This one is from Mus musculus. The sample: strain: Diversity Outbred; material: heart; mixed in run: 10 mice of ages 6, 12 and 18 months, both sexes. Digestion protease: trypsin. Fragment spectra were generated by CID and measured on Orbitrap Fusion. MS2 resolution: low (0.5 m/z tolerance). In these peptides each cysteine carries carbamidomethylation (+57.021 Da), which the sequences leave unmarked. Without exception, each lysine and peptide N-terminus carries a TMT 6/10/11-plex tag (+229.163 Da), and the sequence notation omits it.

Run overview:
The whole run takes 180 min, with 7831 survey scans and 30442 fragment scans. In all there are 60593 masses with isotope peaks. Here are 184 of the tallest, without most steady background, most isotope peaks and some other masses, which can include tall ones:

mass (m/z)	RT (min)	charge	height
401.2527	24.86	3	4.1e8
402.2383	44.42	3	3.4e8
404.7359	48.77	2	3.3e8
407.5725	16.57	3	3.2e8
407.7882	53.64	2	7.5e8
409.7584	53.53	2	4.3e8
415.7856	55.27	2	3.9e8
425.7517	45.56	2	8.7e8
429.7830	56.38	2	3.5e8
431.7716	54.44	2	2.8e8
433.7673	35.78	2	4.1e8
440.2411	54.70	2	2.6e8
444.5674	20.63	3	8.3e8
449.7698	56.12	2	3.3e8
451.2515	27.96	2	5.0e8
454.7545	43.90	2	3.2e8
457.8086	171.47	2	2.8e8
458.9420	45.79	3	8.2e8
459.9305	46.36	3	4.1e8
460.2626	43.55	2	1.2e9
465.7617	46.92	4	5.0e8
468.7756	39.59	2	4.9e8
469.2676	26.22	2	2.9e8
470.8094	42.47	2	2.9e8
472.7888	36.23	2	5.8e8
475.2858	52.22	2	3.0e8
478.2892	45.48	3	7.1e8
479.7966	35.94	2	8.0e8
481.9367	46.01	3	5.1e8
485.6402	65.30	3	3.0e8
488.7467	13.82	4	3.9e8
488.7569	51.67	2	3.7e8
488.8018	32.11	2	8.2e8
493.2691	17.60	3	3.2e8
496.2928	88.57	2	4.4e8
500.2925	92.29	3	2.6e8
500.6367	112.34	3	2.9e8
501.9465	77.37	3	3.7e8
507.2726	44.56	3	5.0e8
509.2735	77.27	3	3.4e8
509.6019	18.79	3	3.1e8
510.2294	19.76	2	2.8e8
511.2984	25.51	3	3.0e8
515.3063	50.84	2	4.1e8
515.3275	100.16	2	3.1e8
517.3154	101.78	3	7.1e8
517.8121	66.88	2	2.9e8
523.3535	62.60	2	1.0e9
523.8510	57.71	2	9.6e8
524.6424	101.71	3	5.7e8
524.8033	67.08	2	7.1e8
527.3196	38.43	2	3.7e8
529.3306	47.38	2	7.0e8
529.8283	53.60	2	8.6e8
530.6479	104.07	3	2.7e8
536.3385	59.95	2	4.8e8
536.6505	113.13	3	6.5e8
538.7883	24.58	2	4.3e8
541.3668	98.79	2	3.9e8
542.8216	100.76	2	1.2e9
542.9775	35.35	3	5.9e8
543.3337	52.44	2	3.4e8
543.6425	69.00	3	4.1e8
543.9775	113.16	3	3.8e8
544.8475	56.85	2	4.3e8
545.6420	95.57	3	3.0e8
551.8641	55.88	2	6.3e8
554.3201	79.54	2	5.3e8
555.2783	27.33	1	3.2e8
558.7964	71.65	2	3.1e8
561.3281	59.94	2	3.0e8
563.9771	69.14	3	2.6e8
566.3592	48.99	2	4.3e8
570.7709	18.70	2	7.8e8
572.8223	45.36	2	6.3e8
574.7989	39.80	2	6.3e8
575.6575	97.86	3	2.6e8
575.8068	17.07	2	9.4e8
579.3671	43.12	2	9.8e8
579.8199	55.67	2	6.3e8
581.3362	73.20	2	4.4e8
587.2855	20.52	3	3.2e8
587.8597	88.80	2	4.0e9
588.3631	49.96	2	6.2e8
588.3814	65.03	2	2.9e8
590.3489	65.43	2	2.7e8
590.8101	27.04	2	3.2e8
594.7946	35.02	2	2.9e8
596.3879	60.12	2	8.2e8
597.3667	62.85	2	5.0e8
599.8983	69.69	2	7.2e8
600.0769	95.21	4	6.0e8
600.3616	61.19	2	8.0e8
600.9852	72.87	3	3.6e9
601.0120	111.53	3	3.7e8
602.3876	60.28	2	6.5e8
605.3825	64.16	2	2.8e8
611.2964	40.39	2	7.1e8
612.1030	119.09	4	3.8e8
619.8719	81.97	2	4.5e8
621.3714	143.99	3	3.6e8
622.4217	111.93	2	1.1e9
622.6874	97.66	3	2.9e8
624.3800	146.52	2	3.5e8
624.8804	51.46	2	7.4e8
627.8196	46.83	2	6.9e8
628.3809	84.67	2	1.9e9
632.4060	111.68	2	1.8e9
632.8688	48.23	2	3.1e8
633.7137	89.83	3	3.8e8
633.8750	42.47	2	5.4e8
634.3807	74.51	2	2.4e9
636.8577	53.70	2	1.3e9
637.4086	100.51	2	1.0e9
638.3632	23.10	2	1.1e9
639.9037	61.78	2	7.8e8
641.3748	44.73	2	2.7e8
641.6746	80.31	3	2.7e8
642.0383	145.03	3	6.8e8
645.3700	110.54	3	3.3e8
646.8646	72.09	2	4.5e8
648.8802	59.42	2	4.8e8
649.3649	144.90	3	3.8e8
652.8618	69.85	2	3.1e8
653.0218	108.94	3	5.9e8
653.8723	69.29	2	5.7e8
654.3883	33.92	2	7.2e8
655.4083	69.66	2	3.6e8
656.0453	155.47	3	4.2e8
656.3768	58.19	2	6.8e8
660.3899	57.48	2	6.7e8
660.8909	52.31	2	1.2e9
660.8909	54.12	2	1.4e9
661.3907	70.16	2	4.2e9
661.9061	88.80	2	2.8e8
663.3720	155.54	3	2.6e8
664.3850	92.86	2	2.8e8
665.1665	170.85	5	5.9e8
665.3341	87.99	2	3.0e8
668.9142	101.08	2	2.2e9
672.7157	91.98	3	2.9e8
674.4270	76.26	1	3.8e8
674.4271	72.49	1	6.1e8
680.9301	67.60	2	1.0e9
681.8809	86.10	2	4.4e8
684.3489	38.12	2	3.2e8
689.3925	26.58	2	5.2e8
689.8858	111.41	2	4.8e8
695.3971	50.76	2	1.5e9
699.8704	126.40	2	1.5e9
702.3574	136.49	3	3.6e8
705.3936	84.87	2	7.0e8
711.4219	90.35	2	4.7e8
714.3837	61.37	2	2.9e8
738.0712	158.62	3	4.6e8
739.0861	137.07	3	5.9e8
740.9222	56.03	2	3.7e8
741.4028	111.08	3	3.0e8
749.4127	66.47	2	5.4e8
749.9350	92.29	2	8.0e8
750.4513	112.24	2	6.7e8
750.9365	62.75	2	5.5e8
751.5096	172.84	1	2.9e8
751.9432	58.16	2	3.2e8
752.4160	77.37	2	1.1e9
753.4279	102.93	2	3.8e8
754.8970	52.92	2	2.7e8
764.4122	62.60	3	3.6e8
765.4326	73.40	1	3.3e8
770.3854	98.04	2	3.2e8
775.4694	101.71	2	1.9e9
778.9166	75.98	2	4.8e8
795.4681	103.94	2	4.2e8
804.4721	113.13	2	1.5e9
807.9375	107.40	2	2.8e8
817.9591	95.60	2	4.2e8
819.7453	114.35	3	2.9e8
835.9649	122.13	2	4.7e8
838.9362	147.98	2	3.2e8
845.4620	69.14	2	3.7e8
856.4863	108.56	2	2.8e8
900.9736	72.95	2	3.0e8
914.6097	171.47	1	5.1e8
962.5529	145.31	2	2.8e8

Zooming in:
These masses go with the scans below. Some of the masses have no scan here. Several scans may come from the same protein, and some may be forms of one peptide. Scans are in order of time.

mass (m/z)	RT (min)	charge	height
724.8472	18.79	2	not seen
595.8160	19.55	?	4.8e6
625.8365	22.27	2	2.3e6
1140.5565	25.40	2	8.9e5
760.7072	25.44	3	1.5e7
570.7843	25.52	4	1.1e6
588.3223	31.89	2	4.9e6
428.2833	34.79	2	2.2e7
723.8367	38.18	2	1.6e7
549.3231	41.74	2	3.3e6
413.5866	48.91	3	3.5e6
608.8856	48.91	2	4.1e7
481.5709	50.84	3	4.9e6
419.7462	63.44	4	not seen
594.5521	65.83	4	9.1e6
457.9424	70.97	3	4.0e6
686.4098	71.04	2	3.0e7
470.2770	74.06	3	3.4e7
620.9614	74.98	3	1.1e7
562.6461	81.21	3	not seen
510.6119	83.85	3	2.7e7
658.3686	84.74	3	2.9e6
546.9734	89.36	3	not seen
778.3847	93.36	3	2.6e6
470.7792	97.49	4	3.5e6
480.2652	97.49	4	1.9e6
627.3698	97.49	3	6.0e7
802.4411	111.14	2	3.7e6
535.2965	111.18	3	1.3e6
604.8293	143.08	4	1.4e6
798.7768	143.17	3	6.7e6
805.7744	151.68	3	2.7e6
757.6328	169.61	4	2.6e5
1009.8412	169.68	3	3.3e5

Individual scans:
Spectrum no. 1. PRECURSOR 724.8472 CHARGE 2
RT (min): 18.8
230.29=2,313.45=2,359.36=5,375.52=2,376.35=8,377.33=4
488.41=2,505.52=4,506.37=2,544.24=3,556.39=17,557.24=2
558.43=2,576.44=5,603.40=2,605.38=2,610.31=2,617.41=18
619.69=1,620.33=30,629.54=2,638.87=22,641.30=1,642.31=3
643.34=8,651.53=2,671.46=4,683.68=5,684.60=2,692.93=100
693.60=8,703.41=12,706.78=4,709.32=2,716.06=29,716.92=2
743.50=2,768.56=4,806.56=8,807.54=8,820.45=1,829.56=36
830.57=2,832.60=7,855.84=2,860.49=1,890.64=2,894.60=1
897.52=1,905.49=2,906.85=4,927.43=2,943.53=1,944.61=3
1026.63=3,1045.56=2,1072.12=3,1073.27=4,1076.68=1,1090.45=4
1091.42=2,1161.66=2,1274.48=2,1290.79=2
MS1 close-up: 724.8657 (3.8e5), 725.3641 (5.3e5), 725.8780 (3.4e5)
Annotation: y3 +ALR 359.36, y5 +EE 617.41, y7 +PD 829.56, b2 +M[Oxidation]Q 505.52, b3 +D 620.33, b5 +PD 832.60, b7 +EE 1090.45, precursor-H2O^2+ 716.06, y7 13C 830.57, b7 13C 1091.42
Ranked matches:
1) M[Oxidation]QDPDEEALR (prob. 0.99)

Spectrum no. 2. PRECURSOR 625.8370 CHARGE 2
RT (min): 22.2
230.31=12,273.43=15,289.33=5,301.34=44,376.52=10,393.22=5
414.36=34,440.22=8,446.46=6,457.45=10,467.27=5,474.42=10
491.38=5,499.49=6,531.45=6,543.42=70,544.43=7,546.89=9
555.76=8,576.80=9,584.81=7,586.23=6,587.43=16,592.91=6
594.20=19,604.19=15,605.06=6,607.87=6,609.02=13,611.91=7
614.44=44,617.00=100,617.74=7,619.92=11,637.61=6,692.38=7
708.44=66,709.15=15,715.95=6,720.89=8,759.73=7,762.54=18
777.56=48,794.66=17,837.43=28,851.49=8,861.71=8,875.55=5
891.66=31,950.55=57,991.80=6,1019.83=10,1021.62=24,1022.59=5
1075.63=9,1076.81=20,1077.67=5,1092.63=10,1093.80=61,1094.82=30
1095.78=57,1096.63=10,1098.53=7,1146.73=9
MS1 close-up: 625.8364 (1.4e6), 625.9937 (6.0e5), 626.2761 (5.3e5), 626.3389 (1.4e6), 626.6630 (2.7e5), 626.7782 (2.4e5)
Annotation: y4 474.42, y6 +AY 708.44, y7 +E 837.43, y8 +I 950.55, b1 +A 301.34, b2 +I 414.36, b3 +E 543.42, b4 +A 614.44, b5 +Y 777.56, b6 +N 891.66, a1 273.43, precursor-H2O^2+ 617.00, b3 13C 544.43
Ranked matches:
1) AIEAYNQGR (prob. 0.99)

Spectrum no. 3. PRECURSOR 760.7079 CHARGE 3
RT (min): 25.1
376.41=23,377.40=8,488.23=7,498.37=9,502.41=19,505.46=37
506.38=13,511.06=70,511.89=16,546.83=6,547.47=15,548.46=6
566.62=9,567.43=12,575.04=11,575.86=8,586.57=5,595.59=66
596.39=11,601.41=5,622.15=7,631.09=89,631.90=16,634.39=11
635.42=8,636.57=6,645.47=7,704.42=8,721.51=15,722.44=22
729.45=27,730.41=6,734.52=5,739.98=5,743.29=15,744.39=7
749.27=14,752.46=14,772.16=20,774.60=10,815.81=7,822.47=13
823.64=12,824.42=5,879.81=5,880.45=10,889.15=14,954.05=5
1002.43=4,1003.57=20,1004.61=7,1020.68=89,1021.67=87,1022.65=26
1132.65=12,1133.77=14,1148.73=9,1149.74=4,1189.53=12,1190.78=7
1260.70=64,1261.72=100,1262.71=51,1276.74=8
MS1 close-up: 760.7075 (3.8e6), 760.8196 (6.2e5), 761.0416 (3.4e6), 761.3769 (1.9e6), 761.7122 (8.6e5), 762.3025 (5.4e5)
Annotation: y1 +K 376.41, y2 +E 505.46, y3 +E 634.39, y4 +S 721.51, y5 +T 822.47, y7 +PT 1020.68, y7^2+ 511.06, y9 +GA 1148.73, y9^2+ 575.04, b3 +EST 547.47, b7 1003.57, b8 +E 1132.65, b9 +G 1189.53, b9^2+ 595.59, b10 +A 1260.70, b10^2+ 631.09, b9-H2O^2+ 586.57, y1 13C 377.40, y2 13C 506.38, b3 13C 548.46, b7 13C 1004.61, y9 13C 1149.74
Ranked matches:
1) ESTPETEEGAPTTSEEK (prob. 0.99)

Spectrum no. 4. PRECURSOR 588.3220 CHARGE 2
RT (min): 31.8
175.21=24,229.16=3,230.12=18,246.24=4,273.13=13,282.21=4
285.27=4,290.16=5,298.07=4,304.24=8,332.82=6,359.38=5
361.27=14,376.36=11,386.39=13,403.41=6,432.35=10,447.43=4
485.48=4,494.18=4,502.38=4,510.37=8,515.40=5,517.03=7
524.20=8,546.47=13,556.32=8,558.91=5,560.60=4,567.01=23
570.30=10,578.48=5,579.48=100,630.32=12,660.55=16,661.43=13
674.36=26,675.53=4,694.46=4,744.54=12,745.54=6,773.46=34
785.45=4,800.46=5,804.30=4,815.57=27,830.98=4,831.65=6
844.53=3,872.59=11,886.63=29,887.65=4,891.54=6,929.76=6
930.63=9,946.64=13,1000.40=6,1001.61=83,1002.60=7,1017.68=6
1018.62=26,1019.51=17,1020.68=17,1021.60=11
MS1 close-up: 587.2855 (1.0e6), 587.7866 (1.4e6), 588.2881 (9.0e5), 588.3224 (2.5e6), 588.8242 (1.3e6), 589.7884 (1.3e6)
Annotation: y1 +R 175.21, y2 +D 290.16, y3 +I 403.41, y4 +V 502.38, y5 +Q 630.32, y6 +N 744.54, y7 +A 815.57, b1 +M 361.27, b2 +A 432.35, b3 +N 546.47, b4 +Q 674.36, b5 +V 773.46, b6 +I 886.63, b7 +D 1001.61, y2-NH3 273.13, y3-NH3 386.39, y4-NH3 485.48, precursor-H2O^2+ 579.48, b4 13C 675.53, b6 13C 887.65, b7 13C 1002.60
Ranked matches:
1) MANQVIDR (prob. 0.99)

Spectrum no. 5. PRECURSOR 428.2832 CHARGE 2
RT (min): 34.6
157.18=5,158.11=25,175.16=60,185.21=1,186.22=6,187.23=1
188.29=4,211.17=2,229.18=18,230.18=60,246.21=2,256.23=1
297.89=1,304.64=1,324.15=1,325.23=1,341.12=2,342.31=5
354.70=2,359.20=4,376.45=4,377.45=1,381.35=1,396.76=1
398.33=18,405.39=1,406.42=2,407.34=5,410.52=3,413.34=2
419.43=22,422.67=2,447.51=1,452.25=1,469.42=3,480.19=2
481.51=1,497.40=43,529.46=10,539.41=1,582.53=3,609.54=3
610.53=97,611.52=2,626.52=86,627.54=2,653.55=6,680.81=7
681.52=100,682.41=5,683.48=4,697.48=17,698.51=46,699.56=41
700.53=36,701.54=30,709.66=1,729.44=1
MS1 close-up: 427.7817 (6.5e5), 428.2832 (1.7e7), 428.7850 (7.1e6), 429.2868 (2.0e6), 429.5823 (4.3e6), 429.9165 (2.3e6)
Annotation: nothing assigned
Ranked matches: unknown

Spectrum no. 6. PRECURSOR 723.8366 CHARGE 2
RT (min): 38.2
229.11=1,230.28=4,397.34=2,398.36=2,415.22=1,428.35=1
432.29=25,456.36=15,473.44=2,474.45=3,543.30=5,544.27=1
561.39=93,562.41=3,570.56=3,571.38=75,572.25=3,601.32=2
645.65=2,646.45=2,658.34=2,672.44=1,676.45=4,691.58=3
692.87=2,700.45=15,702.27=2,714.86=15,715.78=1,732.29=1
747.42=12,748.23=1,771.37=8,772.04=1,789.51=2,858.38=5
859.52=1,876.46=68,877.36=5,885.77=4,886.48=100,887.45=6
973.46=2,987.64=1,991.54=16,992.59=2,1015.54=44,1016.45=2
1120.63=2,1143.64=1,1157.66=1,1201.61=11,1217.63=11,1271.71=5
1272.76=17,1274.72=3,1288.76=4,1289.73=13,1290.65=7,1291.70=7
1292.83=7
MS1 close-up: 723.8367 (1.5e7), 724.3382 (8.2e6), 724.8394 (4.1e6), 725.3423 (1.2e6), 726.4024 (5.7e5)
Annotation: y3 +WAR 432.29, y4 +E 561.39, y5 +D 676.45, y6 +A 747.42, y7 +E 876.46, y8 +D 991.54, b2 +PE 456.36, b3 +D 571.38, b4 +E 700.45, b5 +A 771.37, b6 +D 886.48, b7 +E 1015.54, b8 +W 1201.61, b9 +A 1272.76, y5-H2O 658.34, y7-H2O 858.38, precursor-H2O^2+ 714.86, y4 13C 562.41, b3 13C 572.25, y6 13C 748.23, y7 13C 877.36, b6 13C 887.45, y8 13C 992.59, b7 13C 1016.45
Ranked matches:
1) PEDEADEWAR (prob. 0.99)

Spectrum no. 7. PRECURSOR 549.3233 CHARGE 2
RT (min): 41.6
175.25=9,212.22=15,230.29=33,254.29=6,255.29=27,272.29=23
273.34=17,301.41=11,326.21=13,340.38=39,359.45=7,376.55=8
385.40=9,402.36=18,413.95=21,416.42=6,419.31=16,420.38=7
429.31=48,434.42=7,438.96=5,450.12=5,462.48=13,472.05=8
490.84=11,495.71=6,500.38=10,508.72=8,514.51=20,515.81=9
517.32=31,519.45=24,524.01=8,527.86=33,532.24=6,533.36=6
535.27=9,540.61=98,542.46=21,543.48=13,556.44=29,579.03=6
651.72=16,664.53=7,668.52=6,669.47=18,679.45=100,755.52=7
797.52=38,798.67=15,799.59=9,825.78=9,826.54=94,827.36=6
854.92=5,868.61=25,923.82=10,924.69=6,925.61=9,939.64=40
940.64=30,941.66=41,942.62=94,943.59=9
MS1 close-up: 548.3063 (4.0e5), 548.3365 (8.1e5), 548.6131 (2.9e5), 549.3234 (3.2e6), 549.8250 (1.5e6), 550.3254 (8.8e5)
Annotation: y1 +R 175.25, y2 +P 272.29, y3 +F 419.31, y4 +H 556.44, y5 +I 669.47, y6 +Q 797.52, b1 +A 301.41, b2 +Q 429.31, b3 +I 542.46, b4 +H 679.45, b4^2+ 340.38, b5 +F 826.54, b5^2+ 413.95, b6^2+ +P 462.48, y2-H2O 254.29, y2-NH3 255.29, y3-NH3 402.36, a3 514.51, precursor-H2O^2+ 540.61, y6 13C 798.67, b5 13C 827.36
Ranked matches:
1) AQIHFPR (prob. 0.99)

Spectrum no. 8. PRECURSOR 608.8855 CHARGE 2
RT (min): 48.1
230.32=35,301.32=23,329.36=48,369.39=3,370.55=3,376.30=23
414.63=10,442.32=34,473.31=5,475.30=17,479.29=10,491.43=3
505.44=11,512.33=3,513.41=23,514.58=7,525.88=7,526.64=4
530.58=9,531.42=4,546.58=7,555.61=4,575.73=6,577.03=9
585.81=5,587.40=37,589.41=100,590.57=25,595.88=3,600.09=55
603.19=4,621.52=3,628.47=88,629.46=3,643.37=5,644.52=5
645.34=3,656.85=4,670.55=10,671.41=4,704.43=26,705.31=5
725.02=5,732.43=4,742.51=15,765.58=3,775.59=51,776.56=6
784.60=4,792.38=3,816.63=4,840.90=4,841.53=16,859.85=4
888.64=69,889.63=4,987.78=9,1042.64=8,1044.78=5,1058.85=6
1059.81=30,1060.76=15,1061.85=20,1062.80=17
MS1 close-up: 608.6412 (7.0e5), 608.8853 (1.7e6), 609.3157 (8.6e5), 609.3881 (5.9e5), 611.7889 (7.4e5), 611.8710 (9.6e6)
Annotation: y1 +K 376.30, y2 +V 475.30, y3 +N 589.41, y4 +D 704.43, y5 +A 775.59, y6 +I 888.64, b1 +V 329.36, b2 +I 442.32, b3 +A 513.41, b4 +D 628.47, b5 +N 742.51, b6 +V 841.53, a1 301.32, precursor-H2O^2+ 600.09, b3 13C 514.58, y3 13C 590.57, b4 13C 629.46, y4 13C 705.31, y5 13C 776.56, y6 13C 889.63
Ranked matches:
1) VIADNVK (prob. 0.99)

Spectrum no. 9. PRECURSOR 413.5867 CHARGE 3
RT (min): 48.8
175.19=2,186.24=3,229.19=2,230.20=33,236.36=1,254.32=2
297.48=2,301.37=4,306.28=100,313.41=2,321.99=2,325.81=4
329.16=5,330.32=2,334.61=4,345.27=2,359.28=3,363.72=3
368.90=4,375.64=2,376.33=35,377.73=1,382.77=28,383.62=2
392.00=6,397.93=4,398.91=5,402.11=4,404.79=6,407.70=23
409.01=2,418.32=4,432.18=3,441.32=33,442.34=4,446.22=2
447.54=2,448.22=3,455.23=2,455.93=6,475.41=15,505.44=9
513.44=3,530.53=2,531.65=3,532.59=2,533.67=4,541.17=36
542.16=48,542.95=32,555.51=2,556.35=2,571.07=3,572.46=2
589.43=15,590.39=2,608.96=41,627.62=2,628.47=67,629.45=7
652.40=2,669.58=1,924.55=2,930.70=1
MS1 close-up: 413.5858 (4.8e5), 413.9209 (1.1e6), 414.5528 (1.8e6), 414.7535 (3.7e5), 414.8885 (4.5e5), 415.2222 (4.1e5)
Annotation: y1 +K 376.33, y2 +V 475.41, y3 +N 589.43, y4^2+ +D[Cation:Na] 363.72, y6^2+ +IA 455.93, b1 +V 329.16, b3 +IA 513.44, b4^2+ +D[Cation:Na] 325.81, b5^2+ +N 382.77, y1-NH3 359.28, y3-NH3 572.46, a1 301.37, precursor-H2O^3+ 407.70, y3 13C 590.39
Ranked matches:
1) VIADNVK with a sodium ion in place of a proton (+21.982 Da); the site is not settled (prob. 0.40)

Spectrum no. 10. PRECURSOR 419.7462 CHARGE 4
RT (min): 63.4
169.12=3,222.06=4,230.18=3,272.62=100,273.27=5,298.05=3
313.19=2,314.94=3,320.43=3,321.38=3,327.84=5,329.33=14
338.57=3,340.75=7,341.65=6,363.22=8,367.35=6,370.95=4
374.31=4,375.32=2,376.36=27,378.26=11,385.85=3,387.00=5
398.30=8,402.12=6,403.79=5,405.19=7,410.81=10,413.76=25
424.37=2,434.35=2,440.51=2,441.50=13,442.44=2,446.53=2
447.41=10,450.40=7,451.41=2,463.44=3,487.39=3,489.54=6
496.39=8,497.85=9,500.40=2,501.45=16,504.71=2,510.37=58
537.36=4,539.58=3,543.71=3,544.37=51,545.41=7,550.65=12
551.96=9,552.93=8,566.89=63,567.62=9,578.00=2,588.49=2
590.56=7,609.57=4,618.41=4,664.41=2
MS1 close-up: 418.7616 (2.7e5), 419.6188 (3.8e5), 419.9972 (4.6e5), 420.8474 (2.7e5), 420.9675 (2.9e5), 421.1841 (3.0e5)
Annotation: y1 +K 376.36, y2 +A 447.41, y3 +P 544.37, y3^2+ 272.62, y4^2+ +L 329.33, y6^2+ +SH 441.50, y7^2+ +L 497.85, b1 +H 367.35, b2 +E 496.39, b6^2+ 510.37, b7^2+ +L 566.89, b8^3+ +P 410.81, b6-H2O^2+ 501.45, y3 13C 545.41
Ranked matches:
1) HEWLSHLPAK (prob. 0.99)

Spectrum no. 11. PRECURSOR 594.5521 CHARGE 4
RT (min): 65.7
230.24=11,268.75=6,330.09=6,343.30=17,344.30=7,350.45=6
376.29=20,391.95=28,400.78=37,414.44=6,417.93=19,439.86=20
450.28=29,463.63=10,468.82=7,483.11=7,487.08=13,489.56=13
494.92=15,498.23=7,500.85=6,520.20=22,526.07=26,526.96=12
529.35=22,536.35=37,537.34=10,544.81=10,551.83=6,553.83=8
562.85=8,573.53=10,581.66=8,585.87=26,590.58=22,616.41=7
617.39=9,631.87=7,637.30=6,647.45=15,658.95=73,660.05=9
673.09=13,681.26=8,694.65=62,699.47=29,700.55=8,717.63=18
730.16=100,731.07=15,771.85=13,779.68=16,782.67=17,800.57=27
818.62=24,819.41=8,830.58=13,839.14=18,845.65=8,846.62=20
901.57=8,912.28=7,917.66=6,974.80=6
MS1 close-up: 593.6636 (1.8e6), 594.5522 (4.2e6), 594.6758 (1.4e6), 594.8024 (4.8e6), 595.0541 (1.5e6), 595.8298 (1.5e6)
Annotation: y1 +K 376.29, y2 +C 536.35, y2^2+ 268.75, y3 +Y 699.47, y8^2+ 658.95, y8^3+ 439.86, y9^2+ +A 694.65, y9^3+ 463.63, y10^2+ +A 730.16, y11^2+ +V 779.68, b2 +AL 414.44, b3 +D 529.35, b4 +S 616.41, b6 +TT 818.62, b7 +V 917.66, b8^2+ +A 494.92, b13^2+ 782.67, b14^2+ +I 839.14, b6-H2O 800.57, y2 13C 537.34, y3 13C 700.55
Ranked matches:
1) ALDSTTVAAHESEIYCK and a sodium ion in place of a proton (+21.982 Da), position not fixed by the fragments (prob. 0.90)

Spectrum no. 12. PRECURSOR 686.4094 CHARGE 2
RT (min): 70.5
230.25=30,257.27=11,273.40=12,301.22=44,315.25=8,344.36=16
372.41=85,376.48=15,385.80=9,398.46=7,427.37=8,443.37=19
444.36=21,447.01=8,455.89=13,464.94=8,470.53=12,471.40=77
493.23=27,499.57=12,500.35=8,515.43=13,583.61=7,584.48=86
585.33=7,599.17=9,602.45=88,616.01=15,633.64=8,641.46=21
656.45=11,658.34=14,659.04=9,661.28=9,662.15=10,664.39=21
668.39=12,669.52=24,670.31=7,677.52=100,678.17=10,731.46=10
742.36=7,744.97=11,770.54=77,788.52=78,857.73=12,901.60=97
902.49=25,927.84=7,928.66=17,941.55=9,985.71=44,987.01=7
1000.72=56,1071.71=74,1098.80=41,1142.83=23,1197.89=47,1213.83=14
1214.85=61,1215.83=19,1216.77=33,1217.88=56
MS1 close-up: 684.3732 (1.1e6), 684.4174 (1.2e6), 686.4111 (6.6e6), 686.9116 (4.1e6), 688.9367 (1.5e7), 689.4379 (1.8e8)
Annotation: y4 444.36, y5 +A 515.43, y6 +S 602.45, y7 +E 731.46, y8 +G 788.52, y9 +L 901.60, y10 +V 1000.72, y11 +A 1071.71, b1 +A 301.22, b2 +A 372.41, b3 +V 471.40, b4 +L 584.48, b5 +G 641.46, b6 +E 770.54, b8 +SA 928.66, b9 +G 985.71, b10 +L 1098.80, b11 +V 1197.89, y2-NH3 257.27, y4-NH3 427.37, a1 273.40, a2 344.36, a3 443.37, precursor-H2O^2+ 677.52, y9 13C 902.49
Ranked matches:
1) AAVLGESAGLVR (prob. 0.99)

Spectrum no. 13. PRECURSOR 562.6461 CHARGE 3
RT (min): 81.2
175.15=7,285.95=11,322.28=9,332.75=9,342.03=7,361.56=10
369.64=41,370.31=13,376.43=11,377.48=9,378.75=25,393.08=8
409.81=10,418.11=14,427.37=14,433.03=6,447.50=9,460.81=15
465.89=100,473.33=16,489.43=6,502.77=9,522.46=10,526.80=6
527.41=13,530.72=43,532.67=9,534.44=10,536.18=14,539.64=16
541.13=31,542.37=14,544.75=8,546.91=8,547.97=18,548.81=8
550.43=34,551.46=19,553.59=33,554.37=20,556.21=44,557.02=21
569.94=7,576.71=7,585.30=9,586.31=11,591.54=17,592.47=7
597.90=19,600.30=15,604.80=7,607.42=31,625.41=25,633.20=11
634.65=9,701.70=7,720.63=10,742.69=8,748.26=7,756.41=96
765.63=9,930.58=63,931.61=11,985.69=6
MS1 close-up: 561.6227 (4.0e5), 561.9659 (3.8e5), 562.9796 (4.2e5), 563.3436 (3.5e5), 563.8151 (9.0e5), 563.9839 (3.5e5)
Annotation: y1 +R 175.15, y5 633.20, y8 +PIS 930.58, y8^2+ 465.89, y9^2+ +L 522.46, b8^2+ 527.41, b10^2+ +TI 634.65, b6^2+ or b2-H2O 427.37, b4-H2O or b10-H2O^2+ 625.41, b5 or b12^2+ 756.41, y8 13C 931.61
Ranked matches:
1) SQPTLPISTIDER (prob. 0.98)

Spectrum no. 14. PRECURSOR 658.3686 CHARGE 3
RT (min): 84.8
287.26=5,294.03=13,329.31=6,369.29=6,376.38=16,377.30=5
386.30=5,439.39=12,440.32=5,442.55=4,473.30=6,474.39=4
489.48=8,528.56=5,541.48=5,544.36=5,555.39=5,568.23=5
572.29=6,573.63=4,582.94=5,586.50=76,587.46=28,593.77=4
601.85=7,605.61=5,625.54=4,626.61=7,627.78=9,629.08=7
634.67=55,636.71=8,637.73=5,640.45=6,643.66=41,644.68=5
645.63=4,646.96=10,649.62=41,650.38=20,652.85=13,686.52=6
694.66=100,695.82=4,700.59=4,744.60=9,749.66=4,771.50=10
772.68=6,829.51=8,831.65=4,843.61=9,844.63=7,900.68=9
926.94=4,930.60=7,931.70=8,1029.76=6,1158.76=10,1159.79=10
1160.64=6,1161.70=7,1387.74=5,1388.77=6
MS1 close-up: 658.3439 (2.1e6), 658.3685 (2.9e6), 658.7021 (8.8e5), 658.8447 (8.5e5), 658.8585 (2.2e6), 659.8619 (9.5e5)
Annotation: y1 +K 376.38, y2 +L 489.48, y3 +P 586.50, y4^2+ +A 329.31, y5 +N 771.50, y5^2+ 386.30, y6 +E 900.68, y7 +E 1029.76, b1 +G 287.26, b3 +AD 473.30, b7 843.61, y3^2+ or b4^2+ 294.03, y11^2+ or b12^2+ 694.66, precursor-H2O^3+ 652.85, y1 13C 377.30, y3 13C 587.46, y5 13C 772.68
Ranked matches:
1) GADLSGITEENAPLK (prob. 0.99)

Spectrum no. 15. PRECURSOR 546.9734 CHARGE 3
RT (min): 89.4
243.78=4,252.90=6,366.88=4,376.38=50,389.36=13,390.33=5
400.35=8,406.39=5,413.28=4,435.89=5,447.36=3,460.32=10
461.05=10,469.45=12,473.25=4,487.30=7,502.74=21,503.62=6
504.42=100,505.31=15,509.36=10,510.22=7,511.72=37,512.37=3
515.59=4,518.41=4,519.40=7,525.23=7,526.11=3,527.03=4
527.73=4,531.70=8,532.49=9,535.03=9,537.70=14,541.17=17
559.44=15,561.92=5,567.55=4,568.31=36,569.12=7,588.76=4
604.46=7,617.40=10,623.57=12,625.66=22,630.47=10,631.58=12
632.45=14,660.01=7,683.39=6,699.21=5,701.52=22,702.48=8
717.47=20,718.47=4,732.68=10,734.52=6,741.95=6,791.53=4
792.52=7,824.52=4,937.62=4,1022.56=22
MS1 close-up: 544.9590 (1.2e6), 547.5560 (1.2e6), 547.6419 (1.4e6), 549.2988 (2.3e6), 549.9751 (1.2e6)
Annotation: y1 +K 376.38, y2 +Q 504.42, y3 +L 617.40, y4^2+ +D 366.88, b5 792.52, b7 +DD 1022.56, b7^2+ 511.72, b7-H2O^2+ 502.74, b9-H2O^2+ 623.57, b8^2+ or y8^2+ 568.31, b9^2+ or y9-H2O^2+ 632.45, precursor-H2O^3+ 541.17
Ranked matches:
1) QFTSVDDLQK (prob. 0.99)

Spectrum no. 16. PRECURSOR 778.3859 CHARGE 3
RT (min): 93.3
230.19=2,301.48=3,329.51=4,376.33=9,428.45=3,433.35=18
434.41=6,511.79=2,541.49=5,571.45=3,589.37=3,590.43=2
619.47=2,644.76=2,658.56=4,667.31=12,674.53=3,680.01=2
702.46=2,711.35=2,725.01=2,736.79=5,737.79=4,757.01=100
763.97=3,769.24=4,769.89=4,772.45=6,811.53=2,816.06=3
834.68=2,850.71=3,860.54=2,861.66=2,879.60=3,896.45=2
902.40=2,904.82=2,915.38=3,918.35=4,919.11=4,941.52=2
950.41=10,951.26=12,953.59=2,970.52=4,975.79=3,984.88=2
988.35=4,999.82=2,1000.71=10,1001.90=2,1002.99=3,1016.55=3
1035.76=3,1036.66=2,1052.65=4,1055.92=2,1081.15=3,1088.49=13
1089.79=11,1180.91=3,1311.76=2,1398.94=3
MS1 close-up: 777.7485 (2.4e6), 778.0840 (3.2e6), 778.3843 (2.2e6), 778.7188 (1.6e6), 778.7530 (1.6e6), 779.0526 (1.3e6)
Annotation: y1 +K 376.33, y9 1311.76, y10^2+ +D[Cation:Na] 725.01, b4 658.56
Ranked matches:
1) SNLNNIDFQMAAEEEK + a sodium ion in place of a proton (+21.982 Da) (site open) (prob. 0.40)

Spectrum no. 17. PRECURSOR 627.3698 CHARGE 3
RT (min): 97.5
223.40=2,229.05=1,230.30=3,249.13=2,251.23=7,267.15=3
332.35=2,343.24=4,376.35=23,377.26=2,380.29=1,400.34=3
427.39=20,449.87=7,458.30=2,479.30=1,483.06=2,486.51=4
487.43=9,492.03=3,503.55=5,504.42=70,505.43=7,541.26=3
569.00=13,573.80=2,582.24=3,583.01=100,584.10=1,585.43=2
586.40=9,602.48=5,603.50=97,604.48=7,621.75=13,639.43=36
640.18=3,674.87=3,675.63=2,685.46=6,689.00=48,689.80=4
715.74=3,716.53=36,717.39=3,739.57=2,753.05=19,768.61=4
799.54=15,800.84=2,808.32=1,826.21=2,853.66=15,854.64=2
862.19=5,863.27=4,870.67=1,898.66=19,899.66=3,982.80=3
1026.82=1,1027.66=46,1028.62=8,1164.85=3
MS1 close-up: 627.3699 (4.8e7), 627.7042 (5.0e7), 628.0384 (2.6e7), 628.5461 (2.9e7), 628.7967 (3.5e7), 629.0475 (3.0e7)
Annotation: y1 +K 376.35, y2 +Q 504.42, y3 +V 603.50, y4 +L 716.53, y5 +H 853.66, y5^2+ 427.39, y6 +E 982.80, y6^2+ 492.03, y11^2+ 768.61, b3 +DLQ 586.40, b4 +V 685.46, b5 +N 799.54, b6 +V 898.66, b6^2+ 449.87, b7 +E 1027.66, b8^2+ +H 583.01, b9^2+ +L 639.43, b10^2+ +V 689.00, b11^2+ +Q 753.05, y2-NH3 487.43, precursor-H2O^3+ 621.75, y1 13C 377.26, y3 13C 604.48, y4 13C 717.39, y5 13C 854.64, b6 13C 899.66, b7 13C 1028.62
Ranked matches:
1) DLQVNVEHLVQK (prob. 0.99)

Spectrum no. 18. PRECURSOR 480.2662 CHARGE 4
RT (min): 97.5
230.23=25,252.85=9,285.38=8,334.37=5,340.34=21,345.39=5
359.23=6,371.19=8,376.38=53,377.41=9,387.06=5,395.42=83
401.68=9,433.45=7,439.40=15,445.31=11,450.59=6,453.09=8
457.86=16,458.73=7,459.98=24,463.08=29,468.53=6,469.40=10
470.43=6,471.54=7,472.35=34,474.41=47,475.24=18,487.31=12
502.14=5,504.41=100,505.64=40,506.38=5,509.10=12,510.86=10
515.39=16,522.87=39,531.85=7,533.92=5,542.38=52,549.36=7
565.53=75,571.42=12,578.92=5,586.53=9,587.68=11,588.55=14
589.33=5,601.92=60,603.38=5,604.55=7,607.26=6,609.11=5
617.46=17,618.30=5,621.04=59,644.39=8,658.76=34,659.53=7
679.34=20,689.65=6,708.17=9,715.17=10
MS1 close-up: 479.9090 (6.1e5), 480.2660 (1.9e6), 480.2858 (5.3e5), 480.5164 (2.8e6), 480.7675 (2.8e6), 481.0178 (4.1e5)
Relative to scan 17, the neutral mass is about 37.95 Da heavier. Shared peaks include scan 17's y1, y2 and y3. Moved by the same mass, divided by the ion's charge: that scan's b8^2+ to 601.92, b9^2+ to 658.76, b10^2+ to 708.17, y6^2+ to 510.86.
Annotation: y1 +K 376.38, y2 +Q 504.41, y2^2+ 252.85, y3 +V 603.38, y6^2+ +E[Cation:Ca]HL 510.86, y8^2+ +NV 617.46, y9^3+ +V 445.31, b1 +D 345.39, b8^2+ 601.92, b9^2+ +L 658.76, b10^2+ +V 708.17, y2-NH3 487.31, y1 13C 377.41
Ranked matches:
1) DLQVNVEHLVQK + a calcium ion in place of two protons (+37.947 Da) (site open) (prob. 0.90)

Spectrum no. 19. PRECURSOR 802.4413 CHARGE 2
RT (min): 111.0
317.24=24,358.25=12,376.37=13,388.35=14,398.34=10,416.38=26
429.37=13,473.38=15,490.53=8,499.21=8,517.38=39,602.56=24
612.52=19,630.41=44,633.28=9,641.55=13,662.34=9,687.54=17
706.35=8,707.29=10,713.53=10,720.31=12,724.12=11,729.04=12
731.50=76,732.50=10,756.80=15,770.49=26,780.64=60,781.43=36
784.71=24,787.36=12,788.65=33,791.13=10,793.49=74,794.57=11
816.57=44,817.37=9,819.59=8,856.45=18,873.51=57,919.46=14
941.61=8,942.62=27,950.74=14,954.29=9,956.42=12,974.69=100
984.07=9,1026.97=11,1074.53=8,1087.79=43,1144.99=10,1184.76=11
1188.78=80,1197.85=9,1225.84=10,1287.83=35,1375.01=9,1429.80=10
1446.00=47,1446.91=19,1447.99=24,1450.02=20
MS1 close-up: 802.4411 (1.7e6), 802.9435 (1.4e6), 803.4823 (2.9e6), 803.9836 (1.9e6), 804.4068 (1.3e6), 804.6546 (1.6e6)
Annotation: y5 662.34, y7 +PG 816.57, y8 +G 873.51, y9 +T 974.69, y10 +L 1087.79, y11 +T 1188.78, y12 +V 1287.83, b1 +S 317.24, b2 +V 416.38, b3 +T 517.38, b4 +L 630.41, b5 +T 731.50, b6 +G 788.65, b8 +PG 942.62, b10 +PW 1225.84, b12 +GF 1429.80, y8-NH3 856.45, b2-H2O 398.34, b4-H2O 612.52, b5-H2O 713.53, b6-H2O 770.49, a2 388.35, a4 602.56, precursor-H2O^2+ 793.49, b5 13C 732.50, y7 13C 817.37
Ranked matches:
1) SVTLTGPGPWGFR (prob. 0.99)

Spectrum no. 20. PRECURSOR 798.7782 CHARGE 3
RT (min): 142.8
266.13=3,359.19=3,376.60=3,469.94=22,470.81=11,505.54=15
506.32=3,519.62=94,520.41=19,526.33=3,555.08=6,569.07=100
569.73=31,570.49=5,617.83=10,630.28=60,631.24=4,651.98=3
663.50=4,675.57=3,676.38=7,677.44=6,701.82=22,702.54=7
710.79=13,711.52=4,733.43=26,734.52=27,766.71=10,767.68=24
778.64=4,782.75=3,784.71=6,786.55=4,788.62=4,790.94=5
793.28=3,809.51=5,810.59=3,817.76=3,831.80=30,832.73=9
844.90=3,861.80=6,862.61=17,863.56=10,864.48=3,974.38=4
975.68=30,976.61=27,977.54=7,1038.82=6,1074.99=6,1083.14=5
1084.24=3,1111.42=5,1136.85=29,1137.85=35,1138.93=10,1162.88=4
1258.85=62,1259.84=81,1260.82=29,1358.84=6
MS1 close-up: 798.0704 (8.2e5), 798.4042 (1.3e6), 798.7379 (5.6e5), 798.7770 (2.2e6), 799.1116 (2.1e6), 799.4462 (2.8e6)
Annotation: y7 733.43, y8 +E 862.61, y9 +I 975.68, y12 +PSV 1258.85, y12^2+ 630.28, b5 809.51, b6^2+ +E 469.94, b7^2+ +V 519.62, b8 +V 1136.85, b8^2+ 569.07, b9^2+ +P 617.83, b11^2+ +SV 710.79, b13^2+ +IE 831.80, y15-H2O^2+ 784.71, b10-H2O^2+ 651.98, b11-H2O^2+ 701.82, b5 13C 810.59, y8 13C 863.56
Ranked matches:
1) TLHVEEVVPSVIEPSFGLGR (prob. 0.90)

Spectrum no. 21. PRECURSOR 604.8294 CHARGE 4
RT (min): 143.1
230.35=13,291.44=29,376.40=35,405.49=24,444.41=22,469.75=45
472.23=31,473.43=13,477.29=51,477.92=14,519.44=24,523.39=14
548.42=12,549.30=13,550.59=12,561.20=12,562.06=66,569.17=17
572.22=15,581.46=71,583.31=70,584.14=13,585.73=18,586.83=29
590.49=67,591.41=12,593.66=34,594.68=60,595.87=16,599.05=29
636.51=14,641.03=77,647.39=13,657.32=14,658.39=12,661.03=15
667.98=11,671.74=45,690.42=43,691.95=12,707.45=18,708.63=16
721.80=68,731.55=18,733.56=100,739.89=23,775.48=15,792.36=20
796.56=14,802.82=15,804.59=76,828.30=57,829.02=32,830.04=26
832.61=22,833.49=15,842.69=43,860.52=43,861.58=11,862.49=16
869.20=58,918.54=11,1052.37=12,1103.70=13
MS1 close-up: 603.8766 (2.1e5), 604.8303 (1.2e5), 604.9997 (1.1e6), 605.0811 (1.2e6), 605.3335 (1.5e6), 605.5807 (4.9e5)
Annotation: nothing assigned
Ranked matches: unknown

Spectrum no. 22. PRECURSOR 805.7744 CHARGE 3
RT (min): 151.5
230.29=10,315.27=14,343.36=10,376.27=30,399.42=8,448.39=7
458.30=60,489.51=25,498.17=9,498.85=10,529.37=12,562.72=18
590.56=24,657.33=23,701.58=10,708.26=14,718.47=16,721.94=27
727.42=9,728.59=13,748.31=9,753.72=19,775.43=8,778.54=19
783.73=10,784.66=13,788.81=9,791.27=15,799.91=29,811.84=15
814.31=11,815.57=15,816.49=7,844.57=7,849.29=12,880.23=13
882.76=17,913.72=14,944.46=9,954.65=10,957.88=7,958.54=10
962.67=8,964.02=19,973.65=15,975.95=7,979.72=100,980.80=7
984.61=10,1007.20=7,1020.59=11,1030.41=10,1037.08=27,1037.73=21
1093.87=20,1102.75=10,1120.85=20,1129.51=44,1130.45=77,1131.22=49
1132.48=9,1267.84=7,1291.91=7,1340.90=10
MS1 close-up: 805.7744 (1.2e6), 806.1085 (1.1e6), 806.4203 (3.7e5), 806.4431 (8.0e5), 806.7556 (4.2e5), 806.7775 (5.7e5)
Annotation: nothing assigned
Ranked matches: no confident match

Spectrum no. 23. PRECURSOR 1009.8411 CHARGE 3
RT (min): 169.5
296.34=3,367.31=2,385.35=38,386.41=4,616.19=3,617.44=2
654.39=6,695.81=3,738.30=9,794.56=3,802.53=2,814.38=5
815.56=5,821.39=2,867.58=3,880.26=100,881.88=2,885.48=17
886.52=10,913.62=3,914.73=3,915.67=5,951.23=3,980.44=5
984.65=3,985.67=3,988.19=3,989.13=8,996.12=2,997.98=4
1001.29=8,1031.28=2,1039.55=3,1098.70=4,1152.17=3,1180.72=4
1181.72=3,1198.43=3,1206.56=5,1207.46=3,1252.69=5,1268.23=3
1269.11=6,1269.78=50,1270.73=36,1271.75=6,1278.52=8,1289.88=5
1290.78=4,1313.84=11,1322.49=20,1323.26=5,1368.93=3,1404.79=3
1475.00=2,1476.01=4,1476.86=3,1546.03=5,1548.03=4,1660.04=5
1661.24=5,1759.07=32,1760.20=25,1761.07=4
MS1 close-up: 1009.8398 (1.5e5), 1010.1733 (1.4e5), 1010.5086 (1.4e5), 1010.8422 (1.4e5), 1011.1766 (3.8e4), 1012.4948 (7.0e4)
Annotation: y4 385.35, y13 1269.78, y14 +V 1368.93, b5 802.53, b6 +I 915.67, b9 +CTL 1289.88, b11 +NA 1475.00, b11^2+ 738.30, b12 +A 1546.03, b13 +N 1660.04, b14 +V 1759.07, b14^2+ 880.26, b23^2+ 1322.49, y4-H2O 367.31, b19-H2O^2+ 1098.70, y4 13C 386.41, y13 13C 1270.73, b9 13C 1290.78, b14 13C 1760.20
Ranked matches:
1) CLGELICTLNAANVPAGTEVVCAPPTA (prob. 0.90)

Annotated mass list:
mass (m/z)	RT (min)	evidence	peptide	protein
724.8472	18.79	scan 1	M[Oxidation]QDPDEEALR	Ldb3
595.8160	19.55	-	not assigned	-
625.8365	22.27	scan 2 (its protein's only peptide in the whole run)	AIEAYNQGR	Ngp (rests on one peptide)
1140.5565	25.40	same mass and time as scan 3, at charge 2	ESTPETEEGAPTTSEEK	Smpx
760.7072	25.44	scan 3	ESTPETEEGAPTTSEEK	Smpx
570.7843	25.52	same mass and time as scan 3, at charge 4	ESTPETEEGAPTTSEEK	Smpx
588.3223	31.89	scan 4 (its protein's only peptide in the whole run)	MANQVIDR	Acad12 (rests on one peptide)
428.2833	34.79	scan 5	not assigned	-
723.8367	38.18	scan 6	PEDEADEWAR	Ldb3
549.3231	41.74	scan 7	AQIHFPR	Serpina1a (or a close relative)
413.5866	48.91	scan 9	VIADNVK plus a sodium ion in place of a proton (+21.982 Da), site not determined (only a guess)	Tpi1, if the peptide is right
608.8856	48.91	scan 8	VIADNVK	Tpi1
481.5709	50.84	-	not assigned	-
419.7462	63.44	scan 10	HEWLSHLPAK	Mylk3
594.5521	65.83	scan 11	ALDSTTVAAHESEIYCK with a sodium ion in place of a proton (+21.982 Da) (unlocalised)	Csrp3
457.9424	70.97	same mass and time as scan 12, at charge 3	AAVLGESAGLVR	Itih1
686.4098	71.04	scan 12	AAVLGESAGLVR	Itih1
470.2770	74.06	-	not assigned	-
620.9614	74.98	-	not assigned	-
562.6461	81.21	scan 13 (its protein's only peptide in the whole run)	SQPTLPISTIDER	Lsp1 (rests on one peptide)
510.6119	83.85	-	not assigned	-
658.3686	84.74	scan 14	GADLSGITEENAPLK	Serpina1a (or a close relative)
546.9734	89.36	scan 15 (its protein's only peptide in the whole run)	QFTSVDDLQK	Znf521 (rests on one peptide)
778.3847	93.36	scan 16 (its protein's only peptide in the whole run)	SNLNNIDFQMAAEEEK with a sodium ion in place of a proton (+21.982 Da) (unlocalised) (only a guess)	Adsl, if the peptide is right (rests on one peptide)
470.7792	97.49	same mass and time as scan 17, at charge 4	DLQVNVEHLVQK	Pfkm
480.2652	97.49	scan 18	DLQVNVEHLVQK, carrying a calcium ion in place of two protons (+37.947 Da) at an undetermined site	Pfkm
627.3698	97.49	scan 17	DLQVNVEHLVQK	Pfkm
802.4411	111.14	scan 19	SVTLTGPGPWGFR	Ldb3
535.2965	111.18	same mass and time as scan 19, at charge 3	SVTLTGPGPWGFR	Ldb3
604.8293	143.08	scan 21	not assigned	-
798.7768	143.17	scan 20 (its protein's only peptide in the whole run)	TLHVEEVVPSVIEPSFGLGR	Gars1 (rests on one peptide)
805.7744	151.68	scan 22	not assigned	-
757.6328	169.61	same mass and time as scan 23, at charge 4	CLGELICTLNAANVPAGTEVVCAPPTA	Tpi1
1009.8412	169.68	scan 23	CLGELICTLNAANVPAGTEVVCAPPTA	Tpi1

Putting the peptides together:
- Scans 1, 6 and 19: 3 peptides of LIM domain-binding protein 3 (Ldb3, Q9JKS4). These scans cover residues 4-16, 253-262 and 284-293 of its 723 residues.
- Scans 7 and 14: 2 peptides of Alpha-1-antitrypsin 1-1 (Serpina1a, P07758). These scans cover residues 302-308 and 333-347 of its 413 residues. Each could also come from a close relative.
- Scans 8 and 23: 2 peptides of Triosephosphate isomerase (Tpi1, P17751). These scans cover residues 21-47 and 150-156 of its 249 residues. Scan 9 may belong here too.